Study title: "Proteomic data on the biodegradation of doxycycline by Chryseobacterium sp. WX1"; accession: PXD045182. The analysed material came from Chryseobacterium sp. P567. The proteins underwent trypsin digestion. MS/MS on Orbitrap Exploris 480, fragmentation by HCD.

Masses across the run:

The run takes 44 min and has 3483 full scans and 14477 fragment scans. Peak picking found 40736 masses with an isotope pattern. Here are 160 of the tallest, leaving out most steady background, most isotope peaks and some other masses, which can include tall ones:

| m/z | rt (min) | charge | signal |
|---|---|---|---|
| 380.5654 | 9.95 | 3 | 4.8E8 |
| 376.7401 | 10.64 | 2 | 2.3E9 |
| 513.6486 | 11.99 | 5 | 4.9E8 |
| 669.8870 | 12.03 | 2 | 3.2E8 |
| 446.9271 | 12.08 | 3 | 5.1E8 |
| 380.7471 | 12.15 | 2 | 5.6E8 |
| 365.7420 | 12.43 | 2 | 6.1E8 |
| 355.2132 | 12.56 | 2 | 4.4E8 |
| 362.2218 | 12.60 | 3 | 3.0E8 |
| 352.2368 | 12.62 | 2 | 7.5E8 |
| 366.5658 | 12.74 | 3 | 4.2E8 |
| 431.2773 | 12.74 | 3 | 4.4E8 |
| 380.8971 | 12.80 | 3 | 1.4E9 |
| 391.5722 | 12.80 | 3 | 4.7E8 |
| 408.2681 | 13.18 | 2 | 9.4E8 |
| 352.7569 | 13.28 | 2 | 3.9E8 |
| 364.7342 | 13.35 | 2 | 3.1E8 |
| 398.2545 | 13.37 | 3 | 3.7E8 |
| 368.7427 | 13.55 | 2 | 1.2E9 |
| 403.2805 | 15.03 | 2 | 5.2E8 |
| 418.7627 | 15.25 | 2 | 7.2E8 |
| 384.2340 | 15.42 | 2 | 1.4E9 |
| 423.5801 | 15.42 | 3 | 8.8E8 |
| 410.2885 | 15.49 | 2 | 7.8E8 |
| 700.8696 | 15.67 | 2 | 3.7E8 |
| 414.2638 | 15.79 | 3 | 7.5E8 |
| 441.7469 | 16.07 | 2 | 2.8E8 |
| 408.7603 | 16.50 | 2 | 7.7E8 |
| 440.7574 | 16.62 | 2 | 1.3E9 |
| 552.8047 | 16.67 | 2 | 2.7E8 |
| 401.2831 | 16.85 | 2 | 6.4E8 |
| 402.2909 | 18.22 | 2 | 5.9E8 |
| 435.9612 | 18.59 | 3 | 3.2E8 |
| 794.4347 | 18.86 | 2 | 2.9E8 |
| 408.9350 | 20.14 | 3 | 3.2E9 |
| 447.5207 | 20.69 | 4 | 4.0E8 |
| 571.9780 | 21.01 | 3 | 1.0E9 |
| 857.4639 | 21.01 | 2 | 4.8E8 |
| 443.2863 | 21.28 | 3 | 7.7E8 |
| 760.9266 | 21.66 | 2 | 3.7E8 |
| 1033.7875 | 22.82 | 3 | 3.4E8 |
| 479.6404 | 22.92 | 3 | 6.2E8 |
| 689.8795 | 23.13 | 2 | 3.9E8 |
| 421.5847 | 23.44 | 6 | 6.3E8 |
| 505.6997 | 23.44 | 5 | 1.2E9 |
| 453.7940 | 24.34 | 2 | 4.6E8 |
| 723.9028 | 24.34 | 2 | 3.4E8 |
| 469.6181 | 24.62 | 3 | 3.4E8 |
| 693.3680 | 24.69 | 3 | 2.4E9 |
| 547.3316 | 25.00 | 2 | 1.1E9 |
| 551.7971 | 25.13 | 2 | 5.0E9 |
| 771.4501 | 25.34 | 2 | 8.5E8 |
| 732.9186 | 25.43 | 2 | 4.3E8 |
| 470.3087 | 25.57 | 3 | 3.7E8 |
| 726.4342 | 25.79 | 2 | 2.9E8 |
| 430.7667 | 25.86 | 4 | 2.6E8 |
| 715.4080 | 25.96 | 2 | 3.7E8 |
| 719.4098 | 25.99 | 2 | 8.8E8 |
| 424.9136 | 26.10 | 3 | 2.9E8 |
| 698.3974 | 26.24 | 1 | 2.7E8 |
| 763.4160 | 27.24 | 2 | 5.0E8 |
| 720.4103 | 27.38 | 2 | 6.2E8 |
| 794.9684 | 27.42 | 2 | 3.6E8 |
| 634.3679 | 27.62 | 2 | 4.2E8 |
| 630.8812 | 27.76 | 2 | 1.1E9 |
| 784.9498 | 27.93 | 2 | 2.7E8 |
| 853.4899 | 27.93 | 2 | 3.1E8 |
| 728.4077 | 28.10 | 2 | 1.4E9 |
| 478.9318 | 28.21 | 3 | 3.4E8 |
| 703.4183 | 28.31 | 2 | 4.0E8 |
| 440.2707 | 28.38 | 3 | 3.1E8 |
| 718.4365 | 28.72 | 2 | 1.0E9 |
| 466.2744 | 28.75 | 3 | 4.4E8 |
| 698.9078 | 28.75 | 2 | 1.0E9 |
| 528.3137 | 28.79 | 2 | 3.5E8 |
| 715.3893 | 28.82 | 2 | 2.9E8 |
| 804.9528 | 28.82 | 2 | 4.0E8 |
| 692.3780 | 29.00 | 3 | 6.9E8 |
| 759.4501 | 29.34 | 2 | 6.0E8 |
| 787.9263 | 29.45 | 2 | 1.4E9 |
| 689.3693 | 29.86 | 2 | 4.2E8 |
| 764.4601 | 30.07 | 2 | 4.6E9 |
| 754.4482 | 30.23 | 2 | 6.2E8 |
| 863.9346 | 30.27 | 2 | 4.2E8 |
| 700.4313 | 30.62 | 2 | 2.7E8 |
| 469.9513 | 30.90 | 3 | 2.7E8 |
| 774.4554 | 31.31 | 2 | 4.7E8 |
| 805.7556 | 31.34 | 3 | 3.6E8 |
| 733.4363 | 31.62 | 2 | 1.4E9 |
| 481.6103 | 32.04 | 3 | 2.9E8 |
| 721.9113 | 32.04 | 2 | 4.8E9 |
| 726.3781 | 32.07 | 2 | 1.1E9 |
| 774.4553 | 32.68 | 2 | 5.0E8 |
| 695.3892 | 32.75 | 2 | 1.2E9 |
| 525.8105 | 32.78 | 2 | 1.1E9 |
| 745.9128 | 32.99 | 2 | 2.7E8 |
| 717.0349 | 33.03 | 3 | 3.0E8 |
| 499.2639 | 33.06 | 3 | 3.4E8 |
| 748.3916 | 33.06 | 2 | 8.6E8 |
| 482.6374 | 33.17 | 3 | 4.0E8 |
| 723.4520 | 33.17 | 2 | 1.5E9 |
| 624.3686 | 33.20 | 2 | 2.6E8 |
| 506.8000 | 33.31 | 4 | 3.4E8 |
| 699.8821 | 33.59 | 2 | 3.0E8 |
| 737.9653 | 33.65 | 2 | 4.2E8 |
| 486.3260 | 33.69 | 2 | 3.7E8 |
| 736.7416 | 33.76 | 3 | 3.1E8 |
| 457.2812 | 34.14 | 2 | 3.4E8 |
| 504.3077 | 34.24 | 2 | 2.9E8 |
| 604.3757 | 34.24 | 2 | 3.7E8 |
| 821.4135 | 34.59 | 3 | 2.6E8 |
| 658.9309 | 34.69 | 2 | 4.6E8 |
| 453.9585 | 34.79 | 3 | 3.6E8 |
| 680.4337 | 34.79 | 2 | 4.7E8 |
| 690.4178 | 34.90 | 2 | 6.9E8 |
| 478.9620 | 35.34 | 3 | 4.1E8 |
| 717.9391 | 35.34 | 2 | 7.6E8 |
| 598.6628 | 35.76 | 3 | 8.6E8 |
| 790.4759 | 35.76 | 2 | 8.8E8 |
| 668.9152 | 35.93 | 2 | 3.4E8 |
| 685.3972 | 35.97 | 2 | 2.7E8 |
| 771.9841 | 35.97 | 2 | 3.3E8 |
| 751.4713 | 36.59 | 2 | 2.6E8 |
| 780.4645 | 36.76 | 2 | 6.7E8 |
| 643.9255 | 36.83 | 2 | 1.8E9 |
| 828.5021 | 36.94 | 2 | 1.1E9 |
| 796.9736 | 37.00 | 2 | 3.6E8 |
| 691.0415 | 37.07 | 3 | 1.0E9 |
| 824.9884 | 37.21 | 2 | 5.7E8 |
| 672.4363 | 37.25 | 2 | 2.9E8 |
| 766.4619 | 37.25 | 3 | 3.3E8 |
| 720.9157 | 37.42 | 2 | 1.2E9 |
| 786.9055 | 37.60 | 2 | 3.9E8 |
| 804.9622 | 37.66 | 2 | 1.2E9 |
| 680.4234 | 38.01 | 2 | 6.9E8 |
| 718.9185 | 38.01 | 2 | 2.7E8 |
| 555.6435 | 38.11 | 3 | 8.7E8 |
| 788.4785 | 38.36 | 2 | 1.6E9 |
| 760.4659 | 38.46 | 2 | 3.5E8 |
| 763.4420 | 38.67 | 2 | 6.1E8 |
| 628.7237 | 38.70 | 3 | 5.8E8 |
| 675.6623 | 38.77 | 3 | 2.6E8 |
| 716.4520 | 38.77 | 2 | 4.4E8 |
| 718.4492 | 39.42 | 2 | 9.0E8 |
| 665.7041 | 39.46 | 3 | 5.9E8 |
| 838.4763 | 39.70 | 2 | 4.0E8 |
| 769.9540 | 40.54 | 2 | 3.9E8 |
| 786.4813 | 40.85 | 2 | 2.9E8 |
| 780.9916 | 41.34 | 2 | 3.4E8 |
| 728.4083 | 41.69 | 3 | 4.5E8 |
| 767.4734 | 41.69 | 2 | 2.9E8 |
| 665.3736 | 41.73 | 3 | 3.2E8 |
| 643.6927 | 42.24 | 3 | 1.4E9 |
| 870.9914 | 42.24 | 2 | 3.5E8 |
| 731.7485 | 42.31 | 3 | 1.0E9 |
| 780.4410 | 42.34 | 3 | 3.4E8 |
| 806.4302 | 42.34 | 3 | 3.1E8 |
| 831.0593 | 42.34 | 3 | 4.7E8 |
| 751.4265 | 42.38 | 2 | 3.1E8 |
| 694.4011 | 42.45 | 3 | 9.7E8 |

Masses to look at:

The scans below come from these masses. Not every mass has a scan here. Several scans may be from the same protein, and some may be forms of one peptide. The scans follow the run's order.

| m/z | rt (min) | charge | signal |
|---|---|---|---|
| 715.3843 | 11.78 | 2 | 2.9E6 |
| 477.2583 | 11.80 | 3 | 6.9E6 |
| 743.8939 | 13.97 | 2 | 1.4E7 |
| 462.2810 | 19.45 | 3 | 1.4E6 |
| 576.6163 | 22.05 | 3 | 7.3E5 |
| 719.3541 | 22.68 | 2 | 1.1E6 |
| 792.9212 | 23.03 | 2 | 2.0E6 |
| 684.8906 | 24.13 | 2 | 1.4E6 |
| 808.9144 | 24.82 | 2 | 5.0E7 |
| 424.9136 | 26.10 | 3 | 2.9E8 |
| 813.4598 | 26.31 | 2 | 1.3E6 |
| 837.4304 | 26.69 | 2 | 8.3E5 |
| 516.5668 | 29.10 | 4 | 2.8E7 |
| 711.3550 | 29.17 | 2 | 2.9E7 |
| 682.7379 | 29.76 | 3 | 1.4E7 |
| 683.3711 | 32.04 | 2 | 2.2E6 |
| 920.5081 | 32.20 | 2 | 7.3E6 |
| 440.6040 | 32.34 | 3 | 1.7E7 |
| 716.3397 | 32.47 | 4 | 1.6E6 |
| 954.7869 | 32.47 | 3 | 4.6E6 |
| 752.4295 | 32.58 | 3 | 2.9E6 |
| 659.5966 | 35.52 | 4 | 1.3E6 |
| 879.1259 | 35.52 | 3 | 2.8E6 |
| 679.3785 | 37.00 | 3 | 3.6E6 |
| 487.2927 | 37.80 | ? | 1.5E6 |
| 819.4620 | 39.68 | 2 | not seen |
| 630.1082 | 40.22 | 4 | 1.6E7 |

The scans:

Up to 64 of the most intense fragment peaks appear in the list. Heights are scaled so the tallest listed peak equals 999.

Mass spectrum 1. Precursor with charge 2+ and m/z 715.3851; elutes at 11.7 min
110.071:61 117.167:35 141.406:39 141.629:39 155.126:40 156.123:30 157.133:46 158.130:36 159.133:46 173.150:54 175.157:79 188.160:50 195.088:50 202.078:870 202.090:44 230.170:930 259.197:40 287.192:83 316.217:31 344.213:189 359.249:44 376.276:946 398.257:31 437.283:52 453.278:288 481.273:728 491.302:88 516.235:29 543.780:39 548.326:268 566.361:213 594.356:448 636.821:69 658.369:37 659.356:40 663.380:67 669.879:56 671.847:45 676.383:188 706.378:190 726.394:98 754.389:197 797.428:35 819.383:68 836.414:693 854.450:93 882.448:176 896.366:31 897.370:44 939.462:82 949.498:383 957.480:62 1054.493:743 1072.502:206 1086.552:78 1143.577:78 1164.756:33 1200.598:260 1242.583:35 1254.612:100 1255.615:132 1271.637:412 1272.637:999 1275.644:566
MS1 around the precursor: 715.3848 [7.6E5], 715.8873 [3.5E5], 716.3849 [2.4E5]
Plausible peptides:
1. [+229.1629]-GGHIC[+57.0215]QGDK[+229.1629], secure
From: Gliding motility-associated C-terminal domain-containing protein (EU348_08510, A0A411DLG3, Chryseobacterium indologenes)
Peak identities:
m/z 110.071: Imm-H
m/z 195.088: int(GH)
m/z 230.170: tag ion
m/z 259.197: a1
m/z 287.192: b1
m/z 316.217: a2
m/z 344.213: b2
m/z 359.249: y1-NH3
m/z 376.276: y1
m/z 453.278: a3
m/z 481.273: b3
m/z 491.302: y2
m/z 543.780: y7^2+
m/z 548.326: y3
m/z 566.361: a4
m/z 594.356: b4
m/z 658.369: y4-H2O
m/z 659.356: y4-NH3
m/z 676.383: y4
m/z 706.378: precursor-H2O^2+
m/z 726.394: a5
m/z 754.389: b5
m/z 819.383: y5-NH3
m/z 836.414: y5
m/z 854.450: a6
m/z 882.448: b6
m/z 939.462: b7
m/z 949.498: y6
m/z 1054.493: b8
m/z 1086.552: y7
m/z 1143.577: y8

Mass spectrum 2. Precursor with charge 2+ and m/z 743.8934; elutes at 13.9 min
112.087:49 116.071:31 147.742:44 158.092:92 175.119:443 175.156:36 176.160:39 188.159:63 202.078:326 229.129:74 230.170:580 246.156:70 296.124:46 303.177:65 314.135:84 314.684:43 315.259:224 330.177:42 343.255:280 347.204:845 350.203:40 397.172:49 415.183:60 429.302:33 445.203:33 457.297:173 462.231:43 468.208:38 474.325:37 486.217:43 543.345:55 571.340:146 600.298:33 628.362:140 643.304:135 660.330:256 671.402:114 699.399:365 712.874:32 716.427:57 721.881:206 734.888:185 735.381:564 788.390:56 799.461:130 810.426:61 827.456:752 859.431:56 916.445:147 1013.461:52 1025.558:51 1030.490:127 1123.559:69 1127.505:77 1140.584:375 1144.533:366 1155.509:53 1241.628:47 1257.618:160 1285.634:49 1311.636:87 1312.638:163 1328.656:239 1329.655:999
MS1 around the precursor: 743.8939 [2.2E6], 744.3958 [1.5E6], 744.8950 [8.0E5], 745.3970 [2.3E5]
Plausible peptides:
1. [+229.1629]-LNNGAQPTDTAR, secure
From: Small ribosomal subunit protein bS16 (rpsP, A0A411DJU2, Chryseobacterium indologenes)
Peak identities:
m/z 112.087: Imm-R-NH3
m/z 158.092: y1-NH3
m/z 175.119: y1
m/z 229.129: y2-NH3
m/z 230.170: tag ion
m/z 246.156: y2
m/z 296.124: int(PTD-H2O)
m/z 314.135: int(PTD)
m/z 315.259: a1
m/z 330.177: y3-NH3
m/z 343.255: b1
m/z 347.204: y3
m/z 415.183: int(PTDT)
m/z 429.302: a2
m/z 445.203: y4-NH3
m/z 457.297: b2
m/z 462.231: y4
m/z 486.217: int(PTDTA)
m/z 543.345: a3
m/z 571.340: b3
m/z 628.362: b4
m/z 643.304: y6-NH3
m/z 660.330: y6
m/z 671.402: a5
m/z 699.399: b5
m/z 734.888: precursor-H2O^2+
m/z 735.381: precursor-NH3^2+
m/z 788.390: y7
m/z 799.461: a6
m/z 810.426: b6-NH3
m/z 827.456: b6
m/z 859.431: y8
m/z 916.445: y9
m/z 1013.461: y10-NH3
m/z 1025.558: b8
m/z 1030.490: y10
m/z 1123.559: b9-NH3
m/z 1127.505: y11-NH3
m/z 1140.584: b9
m/z 1144.533: y11
m/z 1241.628: b10

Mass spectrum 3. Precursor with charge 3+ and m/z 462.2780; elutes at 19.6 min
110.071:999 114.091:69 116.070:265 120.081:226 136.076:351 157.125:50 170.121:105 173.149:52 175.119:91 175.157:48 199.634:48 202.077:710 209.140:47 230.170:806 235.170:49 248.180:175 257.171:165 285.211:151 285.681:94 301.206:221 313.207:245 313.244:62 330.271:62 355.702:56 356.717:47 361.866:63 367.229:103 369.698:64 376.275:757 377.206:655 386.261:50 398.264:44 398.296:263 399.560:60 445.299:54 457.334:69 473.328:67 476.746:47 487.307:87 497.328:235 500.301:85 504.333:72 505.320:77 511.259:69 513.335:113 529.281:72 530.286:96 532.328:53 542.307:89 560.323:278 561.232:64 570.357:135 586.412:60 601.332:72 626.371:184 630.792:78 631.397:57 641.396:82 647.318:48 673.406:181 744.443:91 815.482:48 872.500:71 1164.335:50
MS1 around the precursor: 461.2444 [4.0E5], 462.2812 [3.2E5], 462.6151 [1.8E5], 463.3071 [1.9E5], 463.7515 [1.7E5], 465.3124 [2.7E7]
Plausible peptides:
1. [+229.1629]-GVSSLAAGHK[+229.1629], probable
From: methylmalonyl-CoA mutase (EU348_13470, A0A411DP90, Chryseobacterium indologenes)
Peak identities:
m/z 110.071: Imm-H
m/z 230.170: tag ion
m/z 257.171: y2^2+
m/z 285.681: y3^2+
m/z 356.717: y5^2+
m/z 376.275: y1
m/z 386.261: b2
m/z 445.299: a3
m/z 513.335: y2
m/z 532.328: a4
m/z 542.307: b4-H2O
m/z 560.323: b4
m/z 570.357: y3
m/z 641.396: y4
m/z 673.406: b5
m/z 744.443: b6
m/z 815.482: b7
m/z 872.500: b8

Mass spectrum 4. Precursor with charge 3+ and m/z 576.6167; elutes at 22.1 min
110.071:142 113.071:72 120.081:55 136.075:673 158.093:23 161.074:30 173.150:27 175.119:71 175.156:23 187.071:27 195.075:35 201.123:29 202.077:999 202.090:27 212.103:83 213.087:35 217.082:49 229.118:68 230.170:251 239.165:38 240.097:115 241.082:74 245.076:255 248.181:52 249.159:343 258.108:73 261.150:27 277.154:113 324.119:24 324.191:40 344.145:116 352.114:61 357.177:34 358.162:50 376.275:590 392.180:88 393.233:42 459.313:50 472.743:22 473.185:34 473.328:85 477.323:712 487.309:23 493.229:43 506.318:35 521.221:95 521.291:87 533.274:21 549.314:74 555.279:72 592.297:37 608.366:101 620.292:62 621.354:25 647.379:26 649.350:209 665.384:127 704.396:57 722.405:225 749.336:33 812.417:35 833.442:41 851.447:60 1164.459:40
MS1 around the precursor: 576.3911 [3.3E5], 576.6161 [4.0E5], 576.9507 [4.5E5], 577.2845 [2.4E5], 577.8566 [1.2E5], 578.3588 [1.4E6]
Plausible peptides:
1. YIDEVEQEGGMTK[+229.1629], secure
From: methylmalonyl-CoA mutase (EU348_13470, A0A411DP90, Chryseobacterium indologenes)
Peak identities:
m/z 136.075: Imm-Y
m/z 187.071: int(EG)
m/z 201.123: int(ID-CO)
m/z 217.082: int(DE-CO)
m/z 229.118: int(ID)
m/z 230.170: tag ion
m/z 239.165: y2^2+
m/z 240.097: int(EQ-H2O)
m/z 245.076: int(DE)
m/z 249.159: a2
m/z 258.108: int(EQ)
m/z 277.154: b2
m/z 324.191: y4-H2O^2+
m/z 344.145: int(DEV)
m/z 357.177: int(VEQ)
m/z 358.162: int(IDE)
m/z 376.275: y1
m/z 392.180: b3
m/z 459.313: y2-H2O
m/z 473.185: int(DEVE)
m/z 477.323: y2
m/z 493.229: a4
m/z 521.221: b4
m/z 592.297: a5
m/z 608.366: y3
m/z 620.292: b5
m/z 647.379: y4-H2O
m/z 665.384: y4
m/z 704.396: y5-H2O
m/z 722.405: y5
m/z 749.336: b6
m/z 833.442: y6-H2O
m/z 851.447: y6

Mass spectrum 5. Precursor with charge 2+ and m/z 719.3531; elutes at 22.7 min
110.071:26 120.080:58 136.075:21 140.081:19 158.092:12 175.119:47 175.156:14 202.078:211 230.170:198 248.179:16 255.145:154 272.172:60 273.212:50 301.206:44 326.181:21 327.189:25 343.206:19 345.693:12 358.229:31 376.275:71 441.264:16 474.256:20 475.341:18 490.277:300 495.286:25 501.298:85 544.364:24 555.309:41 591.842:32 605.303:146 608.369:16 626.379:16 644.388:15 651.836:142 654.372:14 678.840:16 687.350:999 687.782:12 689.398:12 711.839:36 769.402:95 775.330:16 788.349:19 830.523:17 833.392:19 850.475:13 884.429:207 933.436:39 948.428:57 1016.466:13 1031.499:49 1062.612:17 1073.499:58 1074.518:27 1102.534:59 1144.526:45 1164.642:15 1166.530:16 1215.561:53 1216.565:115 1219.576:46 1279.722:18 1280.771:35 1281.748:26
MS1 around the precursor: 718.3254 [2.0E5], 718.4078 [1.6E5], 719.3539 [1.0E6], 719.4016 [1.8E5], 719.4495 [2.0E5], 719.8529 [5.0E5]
Plausible peptides:
1. [+229.1629]-AGM[+15.9949]NVDDFAPR, secure
From: methylmalonyl-CoA mutase (EU348_13470, A0A411DP90, Chryseobacterium indologenes)
Peak identities:
m/z 120.080: Imm-F
m/z 158.092: y1-NH3
m/z 175.119: y1
m/z 230.170: tag ion
m/z 255.145: y2-NH3
m/z 272.172: y2
m/z 273.212: a1
m/z 301.206: b1
m/z 326.181: y3-NH3
m/z 343.206: y3
m/z 358.229: b2
m/z 441.264: b3-CH4SO
m/z 490.277: y4
m/z 555.309: b4-CH4SO
m/z 605.303: y5
m/z 654.372: b5-CH4SO
m/z 687.350: precursor-CH4SO^2+
m/z 769.402: b6-CH4SO
m/z 833.392: b6
m/z 884.429: b7-CH4SO
m/z 933.436: y8
m/z 948.428: b7
m/z 1031.499: b8-CH4SO
m/z 1073.499: y10-CH4SO
m/z 1102.534: b9-CH4SO
m/z 1166.530: b9

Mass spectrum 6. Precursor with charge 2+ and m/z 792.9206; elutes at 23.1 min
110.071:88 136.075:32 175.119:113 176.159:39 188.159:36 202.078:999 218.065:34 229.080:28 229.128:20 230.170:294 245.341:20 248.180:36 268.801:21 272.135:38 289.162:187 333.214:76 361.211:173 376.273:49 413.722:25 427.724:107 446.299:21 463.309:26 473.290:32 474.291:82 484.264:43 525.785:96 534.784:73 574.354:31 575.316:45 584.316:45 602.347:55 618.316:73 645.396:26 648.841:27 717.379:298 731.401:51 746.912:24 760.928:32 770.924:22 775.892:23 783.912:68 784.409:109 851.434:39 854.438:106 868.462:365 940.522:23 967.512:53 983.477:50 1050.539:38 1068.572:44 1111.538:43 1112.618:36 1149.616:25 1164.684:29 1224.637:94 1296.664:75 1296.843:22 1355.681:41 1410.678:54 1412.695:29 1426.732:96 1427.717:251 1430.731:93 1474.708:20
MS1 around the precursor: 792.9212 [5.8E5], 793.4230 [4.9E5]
Plausible peptides:
1. [+229.1629]-MLQDHITVENR, secure
From: DUF2750 domain-containing protein (AOB46_13415, A0A0N0ZU65, Chryseobacterium indologenes)
Peak identities:
m/z 110.071: Imm-H
m/z 175.119: y1
m/z 230.170: tag ion
m/z 272.135: y2-NH3
m/z 289.162: y2
m/z 333.214: a1
m/z 361.211: b1
m/z 427.724: b5^2+
m/z 446.299: a2
m/z 474.291: b2
m/z 484.264: b6^2+
m/z 525.785: b7-H2O^2+
m/z 534.784: b7^2+
m/z 574.354: a3
m/z 575.316: b8-H2O^2+
m/z 584.316: b8^2+
m/z 602.347: b3
m/z 618.316: y5
m/z 648.841: b9^2+
m/z 717.379: b4
m/z 731.401: y6
m/z 783.912: precursor-H2O^2+
m/z 784.409: precursor-NH3^2+
m/z 851.434: y7-NH3
m/z 854.438: b5
m/z 868.462: y7
m/z 967.512: b6
m/z 983.477: y8
m/z 1050.539: b7-H2O
m/z 1068.572: b7
m/z 1111.538: y9
m/z 1149.616: b8-H2O
m/z 1224.637: y10
m/z 1296.664: b9

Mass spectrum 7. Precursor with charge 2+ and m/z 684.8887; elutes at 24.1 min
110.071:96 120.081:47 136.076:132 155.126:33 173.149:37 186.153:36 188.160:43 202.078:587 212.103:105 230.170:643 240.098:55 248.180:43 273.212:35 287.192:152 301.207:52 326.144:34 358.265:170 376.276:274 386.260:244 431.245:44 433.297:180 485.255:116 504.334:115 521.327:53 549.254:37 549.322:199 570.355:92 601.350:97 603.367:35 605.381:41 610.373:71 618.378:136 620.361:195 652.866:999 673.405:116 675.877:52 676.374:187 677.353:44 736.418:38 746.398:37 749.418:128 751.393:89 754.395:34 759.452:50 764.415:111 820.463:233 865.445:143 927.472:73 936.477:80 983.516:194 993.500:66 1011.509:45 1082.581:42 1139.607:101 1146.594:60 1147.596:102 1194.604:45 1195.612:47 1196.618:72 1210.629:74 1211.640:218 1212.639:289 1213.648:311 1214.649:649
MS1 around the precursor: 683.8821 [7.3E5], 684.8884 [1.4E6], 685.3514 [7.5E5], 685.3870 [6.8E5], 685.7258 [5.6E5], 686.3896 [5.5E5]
Plausible peptides:
1. [+229.1629]-GVYAMNAGK[+229.1629], secure
From: methylmalonyl-CoA mutase (EU348_13470, A0A411DP90, Chryseobacterium indologenes)
Peak identities:
m/z 136.076: Imm-Y
m/z 230.170: tag ion
m/z 287.192: b1
m/z 358.265: a2
m/z 376.276: y1
m/z 386.260: b2
m/z 433.297: y2
m/z 504.334: y3
m/z 521.327: a3
m/z 549.322: b3
m/z 601.350: y4-NH3
m/z 618.378: y4
m/z 620.361: b4
m/z 675.877: precursor-H2O^2+
m/z 676.374: precursor-NH3^2+
m/z 749.418: y5
m/z 751.393: b5
m/z 820.463: y6
m/z 865.445: b6
m/z 936.477: b7
m/z 983.516: y7
m/z 993.500: b8
m/z 1082.581: y8

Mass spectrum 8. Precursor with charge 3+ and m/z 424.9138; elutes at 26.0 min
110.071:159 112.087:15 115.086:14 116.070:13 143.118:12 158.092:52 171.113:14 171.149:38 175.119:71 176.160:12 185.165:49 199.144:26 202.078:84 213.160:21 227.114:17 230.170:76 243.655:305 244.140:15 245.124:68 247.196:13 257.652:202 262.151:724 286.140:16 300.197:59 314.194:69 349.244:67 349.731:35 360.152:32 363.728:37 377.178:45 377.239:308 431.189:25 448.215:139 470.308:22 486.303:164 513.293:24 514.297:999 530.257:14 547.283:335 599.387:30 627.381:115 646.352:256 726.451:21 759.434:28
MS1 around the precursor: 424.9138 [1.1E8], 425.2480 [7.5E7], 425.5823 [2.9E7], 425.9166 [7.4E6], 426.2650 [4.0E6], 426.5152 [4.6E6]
Plausible peptides:
1. [+229.1629]-FHIVVADSR, secure
From: Small ribosomal subunit protein bS16 (rpsP, A0A411DJU2, Chryseobacterium indologenes)
Peak identities:
m/z 110.071: Imm-H
m/z 112.087: Imm-R-NH3
m/z 143.118: int(VA-CO)
m/z 158.092: y1-NH3
m/z 171.113: int(VA)
m/z 171.149: int(VV-CO)
m/z 175.119: y1
m/z 185.165: int(IV-CO)
m/z 199.144: int(VV)
m/z 213.160: int(IV)
m/z 230.170: tag ion
m/z 244.140: y2-H2O
m/z 245.124: y2-NH3
m/z 257.652: b2^2+
m/z 262.151: y2
m/z 286.140: int(VAD)
m/z 314.194: b3^2+
m/z 349.244: a1
m/z 360.152: y3-NH3
m/z 363.728: b4^2+
m/z 377.178: y3
m/z 377.239: b1
m/z 431.189: y4-NH3
m/z 448.215: y4
m/z 486.303: a2
m/z 514.297: b2
m/z 530.257: y5-NH3
m/z 547.283: y5
m/z 599.387: a3
m/z 627.381: b3
m/z 646.352: y6
m/z 726.451: b4
m/z 759.434: y7

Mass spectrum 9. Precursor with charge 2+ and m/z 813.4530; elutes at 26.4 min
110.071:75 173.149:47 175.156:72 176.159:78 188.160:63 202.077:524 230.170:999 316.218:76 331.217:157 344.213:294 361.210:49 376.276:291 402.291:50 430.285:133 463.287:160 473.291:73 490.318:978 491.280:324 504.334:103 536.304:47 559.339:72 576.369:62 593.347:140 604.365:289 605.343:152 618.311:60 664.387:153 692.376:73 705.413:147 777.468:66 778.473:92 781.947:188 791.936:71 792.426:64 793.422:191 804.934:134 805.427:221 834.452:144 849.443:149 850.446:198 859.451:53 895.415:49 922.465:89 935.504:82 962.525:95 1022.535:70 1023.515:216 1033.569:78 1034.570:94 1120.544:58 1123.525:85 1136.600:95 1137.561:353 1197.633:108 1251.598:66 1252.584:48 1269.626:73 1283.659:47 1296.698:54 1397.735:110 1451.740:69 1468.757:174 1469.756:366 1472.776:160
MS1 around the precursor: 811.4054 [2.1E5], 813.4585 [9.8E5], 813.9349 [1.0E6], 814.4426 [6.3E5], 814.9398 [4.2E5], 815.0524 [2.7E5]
Plausible peptides:
1. [+229.1629]-TVYAIGAQGC[+57.0215]K[+229.1629], probable
From: Gliding motility-associated C-terminal domain-containing protein (EU348_08510, A0A411DLG3, Chryseobacterium indologenes)
Peak identities:
m/z 230.170: tag ion
m/z 331.217: b1
m/z 376.276: y1
m/z 402.291: a2
m/z 430.285: b2
m/z 536.304: y2
m/z 593.347: b3
m/z 664.387: b4
m/z 777.468: b5
m/z 792.426: y5
m/z 804.934: precursor-NH3^2+
m/z 849.443: y6
m/z 962.525: y7

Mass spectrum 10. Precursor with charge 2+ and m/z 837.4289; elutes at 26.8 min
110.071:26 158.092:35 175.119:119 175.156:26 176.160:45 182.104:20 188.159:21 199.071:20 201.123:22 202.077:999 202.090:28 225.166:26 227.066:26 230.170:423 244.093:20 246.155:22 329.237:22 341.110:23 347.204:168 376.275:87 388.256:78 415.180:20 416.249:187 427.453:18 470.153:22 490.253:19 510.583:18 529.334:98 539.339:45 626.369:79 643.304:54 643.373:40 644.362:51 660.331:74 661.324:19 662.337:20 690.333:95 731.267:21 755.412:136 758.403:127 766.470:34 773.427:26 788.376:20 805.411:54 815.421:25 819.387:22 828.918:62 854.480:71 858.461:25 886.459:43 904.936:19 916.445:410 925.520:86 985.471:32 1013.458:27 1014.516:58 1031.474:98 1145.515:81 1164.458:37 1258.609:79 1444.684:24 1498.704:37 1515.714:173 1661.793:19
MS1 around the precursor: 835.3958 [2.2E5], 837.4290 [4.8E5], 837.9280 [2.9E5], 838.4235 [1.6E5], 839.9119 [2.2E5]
Compared with scan 2, the neutral mass is about 187.07 Da heavier. Recurring here: that scan's y1, y2, y3, y6 and y9. Moved by the same mass: scan 2's b3 to 758.403 (b4 here), b4 to 815.421 (b5 here), b5 to 886.459 (b6 here), b6 to 1014.516 (b7 here).
Plausible peptides:
1. [+229.1629]-WLNN[+0.9840]GAQPTDTAR, secure
From: Small ribosomal subunit protein bS16 (rpsP, A0A411DJU2, Chryseobacterium indologenes)
Peak identities:
m/z 158.092: y1-NH3
m/z 175.119: y1
m/z 230.170: tag ion
m/z 244.093: int(N[+0.9840]GA)
m/z 246.155: y2
m/z 347.204: y3
m/z 388.256: a1
m/z 415.180: int(PTDT)
m/z 416.249: b1
m/z 529.334: b2
m/z 643.304: y6-NH3
m/z 643.373: b3
m/z 660.331: y6
m/z 758.403: b4
m/z 815.421: b5
m/z 828.918: precursor-NH3^2+
m/z 858.461: a6
m/z 886.459: b6
m/z 916.445: y9
m/z 1013.458: y10-H2O
m/z 1014.516: b7
m/z 1031.474: y10
m/z 1145.515: y11
m/z 1258.609: y12

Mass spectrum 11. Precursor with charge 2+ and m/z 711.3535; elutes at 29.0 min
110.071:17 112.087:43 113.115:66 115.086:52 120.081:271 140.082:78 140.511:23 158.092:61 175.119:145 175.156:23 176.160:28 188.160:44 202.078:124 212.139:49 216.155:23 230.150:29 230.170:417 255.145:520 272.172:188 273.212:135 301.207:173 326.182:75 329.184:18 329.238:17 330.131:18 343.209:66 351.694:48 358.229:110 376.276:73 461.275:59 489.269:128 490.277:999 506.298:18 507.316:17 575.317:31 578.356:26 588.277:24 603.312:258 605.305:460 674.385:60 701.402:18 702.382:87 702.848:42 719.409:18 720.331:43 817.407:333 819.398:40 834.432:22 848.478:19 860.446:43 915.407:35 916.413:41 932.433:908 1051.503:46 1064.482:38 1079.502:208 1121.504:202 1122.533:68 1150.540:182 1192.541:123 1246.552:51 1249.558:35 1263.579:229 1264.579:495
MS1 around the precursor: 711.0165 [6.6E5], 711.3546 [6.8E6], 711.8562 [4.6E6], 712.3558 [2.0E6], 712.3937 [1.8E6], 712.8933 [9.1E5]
Relative to scan 5, this peptide measures about 16.00 Da lighter. The peaks in common include that scan's b1, b2, y1, y2, y3, y4 and y5. Moved by the same mass: scan 5's b6 to 817.407, b7 to 932.433, b9 to 1150.540.
Plausible peptides:
1. [+229.1629]-AGMNVDDFAPR, secure
From: methylmalonyl-CoA mutase (EU348_13470, A0A411DP90, Chryseobacterium indologenes)
Peak identities:
m/z 112.087: Imm-R-NH3
m/z 120.081: Imm-F
m/z 158.092: y1-NH3
m/z 175.119: y1
m/z 230.170: tag ion
m/z 255.145: y2-NH3
m/z 272.172: y2
m/z 273.212: a1
m/z 301.207: b1
m/z 326.182: y3-NH3
m/z 330.131: int(VDD)
m/z 343.209: y3
m/z 358.229: b2
m/z 461.275: a3
m/z 489.269: b3
m/z 490.277: y4
m/z 575.317: a4
m/z 588.277: y5-NH3
m/z 603.312: b4
m/z 605.305: y5
m/z 674.385: a5
m/z 702.382: b5
m/z 702.848: precursor-NH3^2+
m/z 720.331: y6
m/z 817.407: b6
m/z 819.398: y7
m/z 915.407: b7-NH3
m/z 916.413: y8-NH3
m/z 932.433: b7
m/z 1051.503: a8
m/z 1064.482: y9
m/z 1079.502: b8
m/z 1121.504: y10
m/z 1150.540: b9

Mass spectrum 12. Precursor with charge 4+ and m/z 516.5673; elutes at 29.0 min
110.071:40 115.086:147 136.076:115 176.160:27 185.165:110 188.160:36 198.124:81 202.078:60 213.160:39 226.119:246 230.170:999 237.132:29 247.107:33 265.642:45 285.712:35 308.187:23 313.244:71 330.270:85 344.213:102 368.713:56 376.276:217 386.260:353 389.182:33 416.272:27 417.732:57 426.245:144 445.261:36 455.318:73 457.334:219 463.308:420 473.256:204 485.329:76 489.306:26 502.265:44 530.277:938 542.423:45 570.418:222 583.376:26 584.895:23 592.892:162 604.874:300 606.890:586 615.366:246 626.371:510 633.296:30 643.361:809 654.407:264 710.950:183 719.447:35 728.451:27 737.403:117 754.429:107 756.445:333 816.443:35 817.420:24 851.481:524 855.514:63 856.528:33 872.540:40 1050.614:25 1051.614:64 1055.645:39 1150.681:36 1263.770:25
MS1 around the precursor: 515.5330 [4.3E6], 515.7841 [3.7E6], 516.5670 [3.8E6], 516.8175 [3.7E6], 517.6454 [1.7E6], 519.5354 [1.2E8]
Plausible peptides:
1. [+229.1629]-NEGILVK[+229.1629]PQYSK[+229.1629], secure
From: Exonuclease domain-containing protein (CRDW_34300, A0ABN7CHZ9, Chryseobacterium gambrini)
Peak identities:
m/z 136.076: Imm-Y
m/z 185.165: int(LV-CO)
m/z 198.124: int(PQ-CO)
m/z 213.160: int(LV)
m/z 226.119: int(PQ)
m/z 230.170: tag ion
m/z 344.213: b1
m/z 368.713: y4-H2O^2+
m/z 376.276: y1
m/z 389.182: int(PQY)
m/z 417.732: y5-NH3^2+
m/z 426.245: y5^2+
m/z 445.261: a2
m/z 455.318: int(K[+229.1629]P)
m/z 457.334: int(VK[+229.1629])
m/z 463.308: y2
m/z 473.256: b2
m/z 530.277: b3
m/z 570.418: int(LVK[+229.1629])
m/z 583.376: int(K[+229.1629]PQ)
m/z 604.874: y6^2+
m/z 606.890: b7^2+
m/z 615.366: a4
m/z 626.371: y3
m/z 643.361: b4
m/z 654.407: y7^2+
m/z 710.950: y8^2+
m/z 719.447: b9^2+
m/z 728.451: a5
m/z 737.403: y4-NH3
m/z 754.429: y4
m/z 756.445: b5
m/z 851.481: y5
m/z 855.514: b6

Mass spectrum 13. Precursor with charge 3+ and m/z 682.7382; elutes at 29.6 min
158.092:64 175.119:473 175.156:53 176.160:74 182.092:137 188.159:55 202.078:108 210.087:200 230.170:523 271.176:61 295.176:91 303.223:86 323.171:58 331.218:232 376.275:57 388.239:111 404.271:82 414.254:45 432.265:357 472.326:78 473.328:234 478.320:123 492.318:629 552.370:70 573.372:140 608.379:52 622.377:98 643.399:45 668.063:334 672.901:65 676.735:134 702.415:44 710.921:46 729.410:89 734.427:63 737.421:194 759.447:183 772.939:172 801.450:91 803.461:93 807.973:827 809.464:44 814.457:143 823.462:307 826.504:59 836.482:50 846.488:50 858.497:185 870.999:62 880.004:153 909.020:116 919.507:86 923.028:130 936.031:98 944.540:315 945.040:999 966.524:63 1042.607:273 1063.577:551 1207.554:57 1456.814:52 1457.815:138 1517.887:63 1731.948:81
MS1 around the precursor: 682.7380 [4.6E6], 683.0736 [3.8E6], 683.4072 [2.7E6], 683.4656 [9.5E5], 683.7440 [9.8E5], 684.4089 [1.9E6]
Plausible peptides:
1. [+229.1629]-TTPPK[+229.1629]PYTEATLLR, secure
From: DNA topoisomerase (EG352_08540, A0AAD1DUX1, Chryseobacterium indologenes)
Peak identities:
m/z 158.092: y1-NH3
m/z 175.119: y1
m/z 230.170: tag ion
m/z 271.176: y2-NH3
m/z 303.223: a1
m/z 331.218: b1
m/z 404.271: a2
m/z 414.254: b2-H2O
m/z 432.265: b2
m/z 492.318: b5^2+
m/z 552.370: int(PPK[+229.1629])
m/z 573.372: y5
m/z 622.377: b7^2+
m/z 672.901: b8^2+
m/z 676.735: precursor-H2O^3+
m/z 702.415: y6
m/z 710.921: y10^2+
m/z 737.421: b9^2+
m/z 759.447: y11^2+
m/z 772.939: b10^2+
m/z 803.461: y7
m/z 807.973: y12^2+
m/z 814.457: b11-H2O^2+
m/z 823.462: b11^2+
m/z 858.497: y13^2+
m/z 870.999: b12-H2O^2+
m/z 880.004: b12^2+
m/z 966.524: y8
m/z 1063.577: y9
m/z 1456.814: b9-NH3
m/z 1517.887: y11

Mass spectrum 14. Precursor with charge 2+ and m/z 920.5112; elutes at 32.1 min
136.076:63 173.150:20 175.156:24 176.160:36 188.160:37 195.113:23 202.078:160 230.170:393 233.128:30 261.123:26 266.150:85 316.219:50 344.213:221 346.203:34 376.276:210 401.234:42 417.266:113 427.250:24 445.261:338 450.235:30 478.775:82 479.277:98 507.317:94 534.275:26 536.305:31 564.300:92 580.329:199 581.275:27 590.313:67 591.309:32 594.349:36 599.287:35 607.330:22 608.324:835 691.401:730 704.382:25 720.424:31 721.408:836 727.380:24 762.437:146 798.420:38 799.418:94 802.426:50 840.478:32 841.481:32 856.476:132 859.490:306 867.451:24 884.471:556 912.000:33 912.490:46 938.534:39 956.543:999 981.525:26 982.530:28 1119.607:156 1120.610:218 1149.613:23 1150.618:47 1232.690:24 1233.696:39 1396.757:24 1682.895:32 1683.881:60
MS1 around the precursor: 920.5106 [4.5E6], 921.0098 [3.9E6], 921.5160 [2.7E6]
Plausible peptides:
1. [+229.1629]-NTYIYPPAPSMK[+229.1629], secure
From: methylmalonyl-CoA mutase (EU348_13470, A0A411DP90, Chryseobacterium indologenes)
Peak identities:
m/z 136.076: Imm-Y
m/z 195.113: int(PP)
m/z 230.170: tag ion
m/z 233.128: int(YP-CO)
m/z 261.123: int(YP)
m/z 266.150: int(PPA)
m/z 316.219: a1
m/z 344.213: b1
m/z 376.276: y1
m/z 417.266: a2
m/z 427.250: b2-H2O
m/z 445.261: b2
m/z 450.235: int(PPAPS)
m/z 478.775: y7^2+
m/z 479.277: y7^2+ isotope
m/z 507.317: y2
m/z 580.329: a3
m/z 581.275: int(PPAPSM)
m/z 590.313: b3-H2O
m/z 594.349: y3
m/z 608.324: b3
m/z 691.401: y4
m/z 704.382: b4-NH3
m/z 721.408: b4
m/z 762.437: y5
m/z 841.481: y6-H2O
m/z 856.476: a5
m/z 859.490: y6
m/z 867.451: b5-NH3
m/z 884.471: b5
m/z 912.000: precursor-NH3^2+
m/z 938.534: y7-H2O
m/z 956.543: y7
m/z 981.525: b6
m/z 982.530: b6 isotope
m/z 1119.607: y8
m/z 1120.610: y8 isotope
m/z 1149.613: b8
m/z 1232.690: y9

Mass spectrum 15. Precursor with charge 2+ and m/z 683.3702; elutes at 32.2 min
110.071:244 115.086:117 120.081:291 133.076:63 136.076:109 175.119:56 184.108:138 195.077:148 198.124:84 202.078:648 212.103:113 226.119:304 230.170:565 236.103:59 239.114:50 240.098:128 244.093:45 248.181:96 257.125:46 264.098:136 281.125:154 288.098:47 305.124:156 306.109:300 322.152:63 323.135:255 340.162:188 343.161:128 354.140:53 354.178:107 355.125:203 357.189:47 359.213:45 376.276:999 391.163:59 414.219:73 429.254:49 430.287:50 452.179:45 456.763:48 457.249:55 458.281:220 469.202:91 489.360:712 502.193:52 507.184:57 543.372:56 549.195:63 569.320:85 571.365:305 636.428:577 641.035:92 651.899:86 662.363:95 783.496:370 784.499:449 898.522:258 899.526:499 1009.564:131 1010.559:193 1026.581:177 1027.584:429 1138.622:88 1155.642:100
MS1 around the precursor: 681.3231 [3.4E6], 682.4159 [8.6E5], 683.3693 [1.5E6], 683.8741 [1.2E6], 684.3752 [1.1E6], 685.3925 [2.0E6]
Plausible peptides:
1. NPQQDFFLK[+229.1629], secure
From: DUF1343 domain-containing protein (EU348_04140, A0A411DJ62, Chryseobacterium indologenes)
Peak identities:
m/z 120.081: Imm-F
m/z 184.108: a2
m/z 195.077: b2-NH3
m/z 212.103: b2
m/z 230.170: tag ion
m/z 322.152: b3-H2O
m/z 323.135: b3-NH3
m/z 340.162: b3
m/z 354.178: int(PQQ)
m/z 376.276: y1
m/z 391.163: int(QDF)
m/z 469.202: int(PQQD)
m/z 489.360: y2
m/z 636.428: y3
m/z 783.496: y4
m/z 898.522: y5
m/z 1009.564: y6-NH3
m/z 1026.581: y6

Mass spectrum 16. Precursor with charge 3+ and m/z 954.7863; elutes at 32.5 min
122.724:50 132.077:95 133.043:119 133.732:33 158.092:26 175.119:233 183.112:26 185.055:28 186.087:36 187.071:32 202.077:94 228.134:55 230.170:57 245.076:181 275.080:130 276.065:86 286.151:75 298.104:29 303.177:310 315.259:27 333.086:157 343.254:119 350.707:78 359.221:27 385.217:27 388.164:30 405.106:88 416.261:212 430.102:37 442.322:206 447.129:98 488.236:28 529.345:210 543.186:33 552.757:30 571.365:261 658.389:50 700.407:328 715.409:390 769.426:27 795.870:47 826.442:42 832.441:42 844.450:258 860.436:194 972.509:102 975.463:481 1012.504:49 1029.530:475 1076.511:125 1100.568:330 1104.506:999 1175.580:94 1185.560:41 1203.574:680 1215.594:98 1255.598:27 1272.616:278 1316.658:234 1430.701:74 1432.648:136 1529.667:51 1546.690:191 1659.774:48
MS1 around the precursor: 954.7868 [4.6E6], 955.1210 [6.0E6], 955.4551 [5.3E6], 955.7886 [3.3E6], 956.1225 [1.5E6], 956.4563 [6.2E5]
Plausible peptides:
1. [+229.1629]-LVEEC[+57.0215]DEVINC[+57.0215]GDAGQEGELIQR, secure
From: DNA topoisomerase (EG352_08540, A0AAD1DUX1, Chryseobacterium indologenes)
Peak identities:
m/z 133.043: Imm-C(cam)
m/z 158.092: y1-NH3
m/z 175.119: y1
m/z 186.087: int(GQ)
m/z 187.071: int(DA)
m/z 228.134: int(IN)
m/z 230.170: tag ion
m/z 245.076: int(DE)
m/z 275.080: int(NC[+57.0215])
m/z 276.065: int(C[+57.0215]D)
m/z 286.151: y2-NH3
m/z 303.177: y2
m/z 315.259: a1
m/z 333.086: int(C[+57.0215]GD)
m/z 343.254: b1
m/z 388.164: int(INC[+57.0215])
m/z 405.106: int(EC[+57.0215]D)
m/z 416.261: y3
m/z 442.322: b2
m/z 447.129: int(NC[+57.0215]GD)
m/z 529.345: y4
m/z 571.365: b3
m/z 658.389: y5
m/z 700.407: b4
m/z 715.409: y6
m/z 826.442: y7-H2O
m/z 832.441: a5
m/z 844.450: y7
m/z 860.436: b5
m/z 972.509: y8
m/z 975.463: b6
m/z 1012.504: y9-NH3
m/z 1029.530: y9
m/z 1076.511: a7
m/z 1100.568: y10
m/z 1104.506: b7
m/z 1175.580: a8
m/z 1185.560: b8-H2O
m/z 1203.574: b8
m/z 1215.594: y11
m/z 1255.598: y12-NH3
m/z 1272.616: y12
m/z 1316.658: b9
m/z 1430.701: b10
m/z 1432.648: y13
m/z 1529.667: y14-NH3
m/z 1546.690: y14
m/z 1659.774: y15

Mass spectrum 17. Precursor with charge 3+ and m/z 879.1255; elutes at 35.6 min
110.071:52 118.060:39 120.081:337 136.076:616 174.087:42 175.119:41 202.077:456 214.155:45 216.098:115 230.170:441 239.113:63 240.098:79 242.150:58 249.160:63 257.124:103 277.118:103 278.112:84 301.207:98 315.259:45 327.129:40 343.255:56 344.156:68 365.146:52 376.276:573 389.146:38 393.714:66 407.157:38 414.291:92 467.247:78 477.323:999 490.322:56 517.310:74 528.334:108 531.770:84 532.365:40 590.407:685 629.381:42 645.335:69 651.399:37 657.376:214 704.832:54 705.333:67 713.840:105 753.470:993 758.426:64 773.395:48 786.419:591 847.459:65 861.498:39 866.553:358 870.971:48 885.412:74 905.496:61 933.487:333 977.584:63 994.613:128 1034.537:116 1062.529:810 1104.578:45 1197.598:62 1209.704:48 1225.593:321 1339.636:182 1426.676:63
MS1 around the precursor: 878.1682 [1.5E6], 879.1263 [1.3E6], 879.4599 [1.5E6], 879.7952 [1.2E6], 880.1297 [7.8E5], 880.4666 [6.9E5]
Plausible peptides:
1. [+229.1629]-AINEEFEYNSSQQLYITK[+229.1629], probable
2. [+229.1629]-AINEEFEYNSSQQLYLTK[+229.1629], outside chance
Mass alone cannot separate the I and L versions.
From: DUF4760 domain-containing protein (EU348_21655, A0A411DTC2, Chryseobacterium indologenes)
Peak identities, assuming the first:
m/z 120.081: Imm-F
m/z 136.076: Imm-Y
m/z 214.155: int(QL-CO)
m/z 216.098: int(SQ)
m/z 230.170: tag ion
m/z 242.150: int(QL)
m/z 257.124: int(QQ)
m/z 277.118: int(EF)
m/z 278.112: int(YN)
m/z 301.207: b1
m/z 344.156: int(SQQ)
m/z 365.146: int(YNS)
m/z 376.276: y1
m/z 389.146: int(EYN-H2O)
m/z 407.157: int(EYN)
m/z 414.291: b2
m/z 477.323: y2
m/z 528.334: b3
m/z 590.407: y3
m/z 629.381: a4
m/z 657.376: b4
m/z 753.470: y4
m/z 758.426: a5
m/z 786.419: b5
m/z 866.553: y5
m/z 905.496: a6
m/z 933.487: b6
m/z 977.584: y6-NH3
m/z 994.613: y6
m/z 1034.537: a7
m/z 1062.529: b7
m/z 1197.598: a8
m/z 1209.704: y8
m/z 1225.593: b8
m/z 1339.636: b9
m/z 1426.676: b10

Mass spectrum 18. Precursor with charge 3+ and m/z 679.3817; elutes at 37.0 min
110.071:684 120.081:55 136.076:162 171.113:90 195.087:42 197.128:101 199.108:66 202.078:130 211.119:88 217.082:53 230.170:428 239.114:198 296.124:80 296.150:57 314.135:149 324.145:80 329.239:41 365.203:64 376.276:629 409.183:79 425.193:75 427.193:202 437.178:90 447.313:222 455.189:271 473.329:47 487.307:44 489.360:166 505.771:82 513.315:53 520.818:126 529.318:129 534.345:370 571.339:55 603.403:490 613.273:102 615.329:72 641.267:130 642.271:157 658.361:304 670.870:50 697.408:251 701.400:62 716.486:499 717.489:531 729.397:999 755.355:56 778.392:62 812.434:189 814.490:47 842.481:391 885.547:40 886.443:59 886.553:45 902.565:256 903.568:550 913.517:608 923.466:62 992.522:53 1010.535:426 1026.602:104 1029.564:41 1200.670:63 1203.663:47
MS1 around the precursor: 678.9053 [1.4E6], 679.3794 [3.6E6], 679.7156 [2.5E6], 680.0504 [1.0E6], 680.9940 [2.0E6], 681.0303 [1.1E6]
Plausible peptides:
1. [+229.1629]-ALDEAIALPTDYSAK[+229.1629], secure
From: methylmalonyl-CoA mutase (EU348_13470, A0A411DP90, Chryseobacterium indologenes)
Peak identities:
m/z 136.076: Imm-Y
m/z 171.113: int(PT-CO)
m/z 199.108: int(PT)
m/z 217.082: int(TD)
m/z 230.170: tag ion
m/z 296.124: int(PTD-H2O)
m/z 314.135: int(PTD)
m/z 376.276: y1
m/z 447.313: y2
m/z 505.771: y7^2+
m/z 529.318: b3
m/z 534.345: y3
m/z 658.361: b4
m/z 697.408: y4
m/z 701.400: a5
m/z 729.397: b5
m/z 812.434: y5
m/z 814.490: a6
m/z 842.481: b6
m/z 913.517: b7
m/z 992.522: y7-H2O
m/z 1010.535: y7
m/z 1026.602: b8

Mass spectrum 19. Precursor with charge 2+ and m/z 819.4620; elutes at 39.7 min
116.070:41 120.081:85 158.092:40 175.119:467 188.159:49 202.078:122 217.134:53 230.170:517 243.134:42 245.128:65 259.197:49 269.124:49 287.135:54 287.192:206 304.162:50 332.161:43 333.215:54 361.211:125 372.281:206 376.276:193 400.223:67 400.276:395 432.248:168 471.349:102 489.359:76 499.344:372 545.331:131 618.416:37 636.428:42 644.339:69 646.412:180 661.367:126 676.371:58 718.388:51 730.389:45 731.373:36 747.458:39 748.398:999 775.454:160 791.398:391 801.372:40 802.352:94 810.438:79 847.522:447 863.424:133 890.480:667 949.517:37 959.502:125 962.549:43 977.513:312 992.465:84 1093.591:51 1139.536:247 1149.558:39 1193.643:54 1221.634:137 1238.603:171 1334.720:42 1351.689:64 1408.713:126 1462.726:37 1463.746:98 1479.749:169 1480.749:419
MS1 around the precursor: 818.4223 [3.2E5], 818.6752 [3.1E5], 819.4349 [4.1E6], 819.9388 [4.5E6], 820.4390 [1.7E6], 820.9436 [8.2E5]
Plausible peptides:
1. [+229.1629]-MAIMDPNFIK[+229.1629], secure
From: Uncharacterized protein (EU348_11310, A0A411DN69, Chryseobacterium indologenes)
Peak identities:
m/z 120.081: Imm-F
m/z 230.170: tag ion
m/z 333.215: a1
m/z 361.211: b1
m/z 376.276: y1
m/z 432.248: b2
m/z 471.349: y2-H2O
m/z 489.359: y2
m/z 545.331: b3
m/z 618.416: y3-H2O
m/z 636.428: y3
m/z 676.371: b4
m/z 791.398: b5
m/z 847.522: y5
m/z 962.549: y6
m/z 1093.591: y7
m/z 1149.558: b8

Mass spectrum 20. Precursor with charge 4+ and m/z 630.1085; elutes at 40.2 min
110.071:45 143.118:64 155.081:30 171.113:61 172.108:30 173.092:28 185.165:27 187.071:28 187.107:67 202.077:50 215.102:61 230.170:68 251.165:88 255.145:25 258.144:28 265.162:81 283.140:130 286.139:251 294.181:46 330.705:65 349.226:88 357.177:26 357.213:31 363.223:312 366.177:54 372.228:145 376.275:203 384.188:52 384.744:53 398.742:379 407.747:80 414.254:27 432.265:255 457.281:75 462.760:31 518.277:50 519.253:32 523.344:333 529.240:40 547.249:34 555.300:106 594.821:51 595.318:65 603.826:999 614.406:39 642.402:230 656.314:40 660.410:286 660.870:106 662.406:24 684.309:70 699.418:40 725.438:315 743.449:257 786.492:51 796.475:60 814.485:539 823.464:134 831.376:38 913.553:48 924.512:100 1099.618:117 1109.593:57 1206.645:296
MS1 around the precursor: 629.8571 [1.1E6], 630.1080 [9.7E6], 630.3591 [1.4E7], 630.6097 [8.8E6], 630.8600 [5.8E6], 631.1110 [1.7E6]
Plausible peptides:
1. [+229.1629]-TTPLTAVADVIPGQTYHFK[+229.1629], secure
From: Gliding motility-associated C-terminal domain-containing protein (EU348_08510, A0A411DLG3, Chryseobacterium indologenes)
Peak identities:
m/z 110.071: Imm-H
m/z 143.118: int(AV-CO)
m/z 155.081: int(PG)
m/z 171.113: int(AV)
m/z 173.092: int(TA)
m/z 187.071: int(AD)
m/z 187.107: int(DV-CO)
m/z 215.102: int(DV)
m/z 230.170: tag ion
m/z 283.140: int(PGQ)
m/z 286.139: int(VAD)
m/z 330.705: y3^2+
m/z 357.177: int(AVAD)
m/z 376.275: y1
m/z 384.188: int(PGQT)
m/z 414.254: b2-H2O
m/z 432.265: b2
m/z 462.760: y5^2+
m/z 518.277: y6-NH3^2+
m/z 523.344: y2
m/z 547.249: int(PGQTY)
m/z 555.300: y7^2+
m/z 594.821: y8-H2O^2+
m/z 595.318: y8-NH3^2+
m/z 603.826: y8^2+
m/z 614.406: a4
m/z 642.402: b4
m/z 684.309: int(PGQTYH)
m/z 725.438: b5-H2O
m/z 743.449: b5
m/z 786.492: a6
m/z 796.475: b6-H2O
m/z 814.485: b6
m/z 823.464: y4
m/z 913.553: b7
m/z 924.512: y5
m/z 1099.618: b9
m/z 1109.593: y7
m/z 1206.645: y8

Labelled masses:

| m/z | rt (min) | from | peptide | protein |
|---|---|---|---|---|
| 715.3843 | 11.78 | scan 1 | [+229.1629]-GGHIC[+57.0215]QGDK[+229.1629] | Gliding motility-associated C-terminal domain-containing protein (A0A411DLG3) |
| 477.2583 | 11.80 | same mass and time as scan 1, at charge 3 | [+229.1629]-GGHIC[+57.0215]QGDK[+229.1629] | Gliding motility-associated C-terminal domain-containing protein (A0A411DLG3) |
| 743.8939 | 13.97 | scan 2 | [+229.1629]-LNNGAQPTDTAR | rpsP |
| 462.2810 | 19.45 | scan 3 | [+229.1629]-GVSSLAAGHK[+229.1629] | methylmalonyl-CoA mutase (A0A411DP90) |
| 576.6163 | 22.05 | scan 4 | YIDEVEQEGGMTK[+229.1629] | methylmalonyl-CoA mutase (A0A411DP90) |
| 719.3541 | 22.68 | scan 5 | [+229.1629]-AGM[+15.9949]NVDDFAPR | methylmalonyl-CoA mutase (A0A411DP90) |
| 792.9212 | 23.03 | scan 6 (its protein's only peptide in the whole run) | [+229.1629]-MLQDHITVENR | DUF2750 domain-containing protein (A0A0N0ZU65) (rests on one peptide) |
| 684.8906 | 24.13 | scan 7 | [+229.1629]-GVYAMNAGK[+229.1629] | methylmalonyl-CoA mutase (A0A411DP90) |
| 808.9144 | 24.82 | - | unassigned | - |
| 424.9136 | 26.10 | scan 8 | [+229.1629]-FHIVVADSR | rpsP |
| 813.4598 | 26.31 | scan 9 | [+229.1629]-TVYAIGAQGC[+57.0215]K[+229.1629] | Gliding motility-associated C-terminal domain-containing protein (A0A411DLG3) |
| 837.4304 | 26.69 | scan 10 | [+229.1629]-WLNN[+0.9840]GAQPTDTAR | rpsP |
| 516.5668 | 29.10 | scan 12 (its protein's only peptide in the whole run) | [+229.1629]-NEGILVK[+229.1629]PQYSK[+229.1629] | Exonuclease domain-containing protein (A0ABN7CHZ9) (rests on one peptide) |
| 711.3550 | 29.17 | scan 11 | [+229.1629]-AGMNVDDFAPR | methylmalonyl-CoA mutase (A0A411DP90) |
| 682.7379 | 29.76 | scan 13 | [+229.1629]-TTPPK[+229.1629]PYTEATLLR | DNA topoisomerase (A0AAD1DUX1) |
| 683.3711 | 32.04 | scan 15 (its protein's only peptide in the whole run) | NPQQDFFLK[+229.1629] | DUF1343 domain-containing protein (A0A411DJ62) (rests on one peptide) |
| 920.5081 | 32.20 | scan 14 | [+229.1629]-NTYIYPPAPSMK[+229.1629] | methylmalonyl-CoA mutase (A0A411DP90) |
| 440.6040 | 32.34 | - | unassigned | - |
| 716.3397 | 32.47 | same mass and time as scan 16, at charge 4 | [+229.1629]-LVEEC[+57.0215]DEVINC[+57.0215]GDAGQEGELIQR | DNA topoisomerase (A0AAD1DUX1) |
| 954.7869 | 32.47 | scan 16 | [+229.1629]-LVEEC[+57.0215]DEVINC[+57.0215]GDAGQEGELIQR | DNA topoisomerase (A0AAD1DUX1) |
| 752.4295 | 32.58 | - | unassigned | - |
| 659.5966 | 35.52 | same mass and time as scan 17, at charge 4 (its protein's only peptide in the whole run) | [+229.1629]-AINEEFEYNSSQQLYITK[+229.1629] | DUF4760 domain-containing protein (A0A411DTC2) (rests on one peptide) |
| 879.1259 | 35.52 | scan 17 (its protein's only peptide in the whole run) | [+229.1629]-AINEEFEYNSSQQLYITK[+229.1629] | DUF4760 domain-containing protein (A0A411DTC2) (rests on one peptide) |
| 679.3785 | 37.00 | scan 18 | [+229.1629]-ALDEAIALPTDYSAK[+229.1629] | methylmalonyl-CoA mutase (A0A411DP90) |
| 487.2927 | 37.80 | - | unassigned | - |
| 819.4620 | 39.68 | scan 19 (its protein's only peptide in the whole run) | [+229.1629]-MAIMDPNFIK[+229.1629] | Uncharacterized protein (A0A411DN69) (rests on one peptide) |
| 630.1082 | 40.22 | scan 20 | [+229.1629]-TTPLTAVADVIPGQTYHFK[+229.1629] | Gliding motility-associated C-terminal domain-containing protein (A0A411DLG3) |

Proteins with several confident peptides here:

- Scans 1, 9 and 20: 3 peptides of Gliding motility-associated C-terminal domain-containing protein (EU348_08510, A0A411DLG3, Chryseobacterium indologenes). These scans cover residues 260-278, 531-541 and 562-570 of its 786 residues.
- Scans 2, 8 and 10: 3 peptides of Small ribosomal subunit protein bS16 (rpsP, A0A411DJU2, Chryseobacterium indologenes). These scans cover residues 18-26 and 59-71 of its 188 residues.
- Scans 3, 4, 5, 7, 11, 14 and 18: 6 peptides of methylmalonyl-CoA mutase (EU348_13470, A0A411DP90, Chryseobacterium indologenes). These scans cover residues 193-204, 258-268, 352-366, 408-420, 549-557 and 634-643 of its 705 residues.
- Scans 13 and 16: 2 peptides of DNA topoisomerase (EG352_08540, A0AAD1DUX1, Chryseobacterium indologenes). These scans cover residues 91-113 and 470-483 of its 710 residues.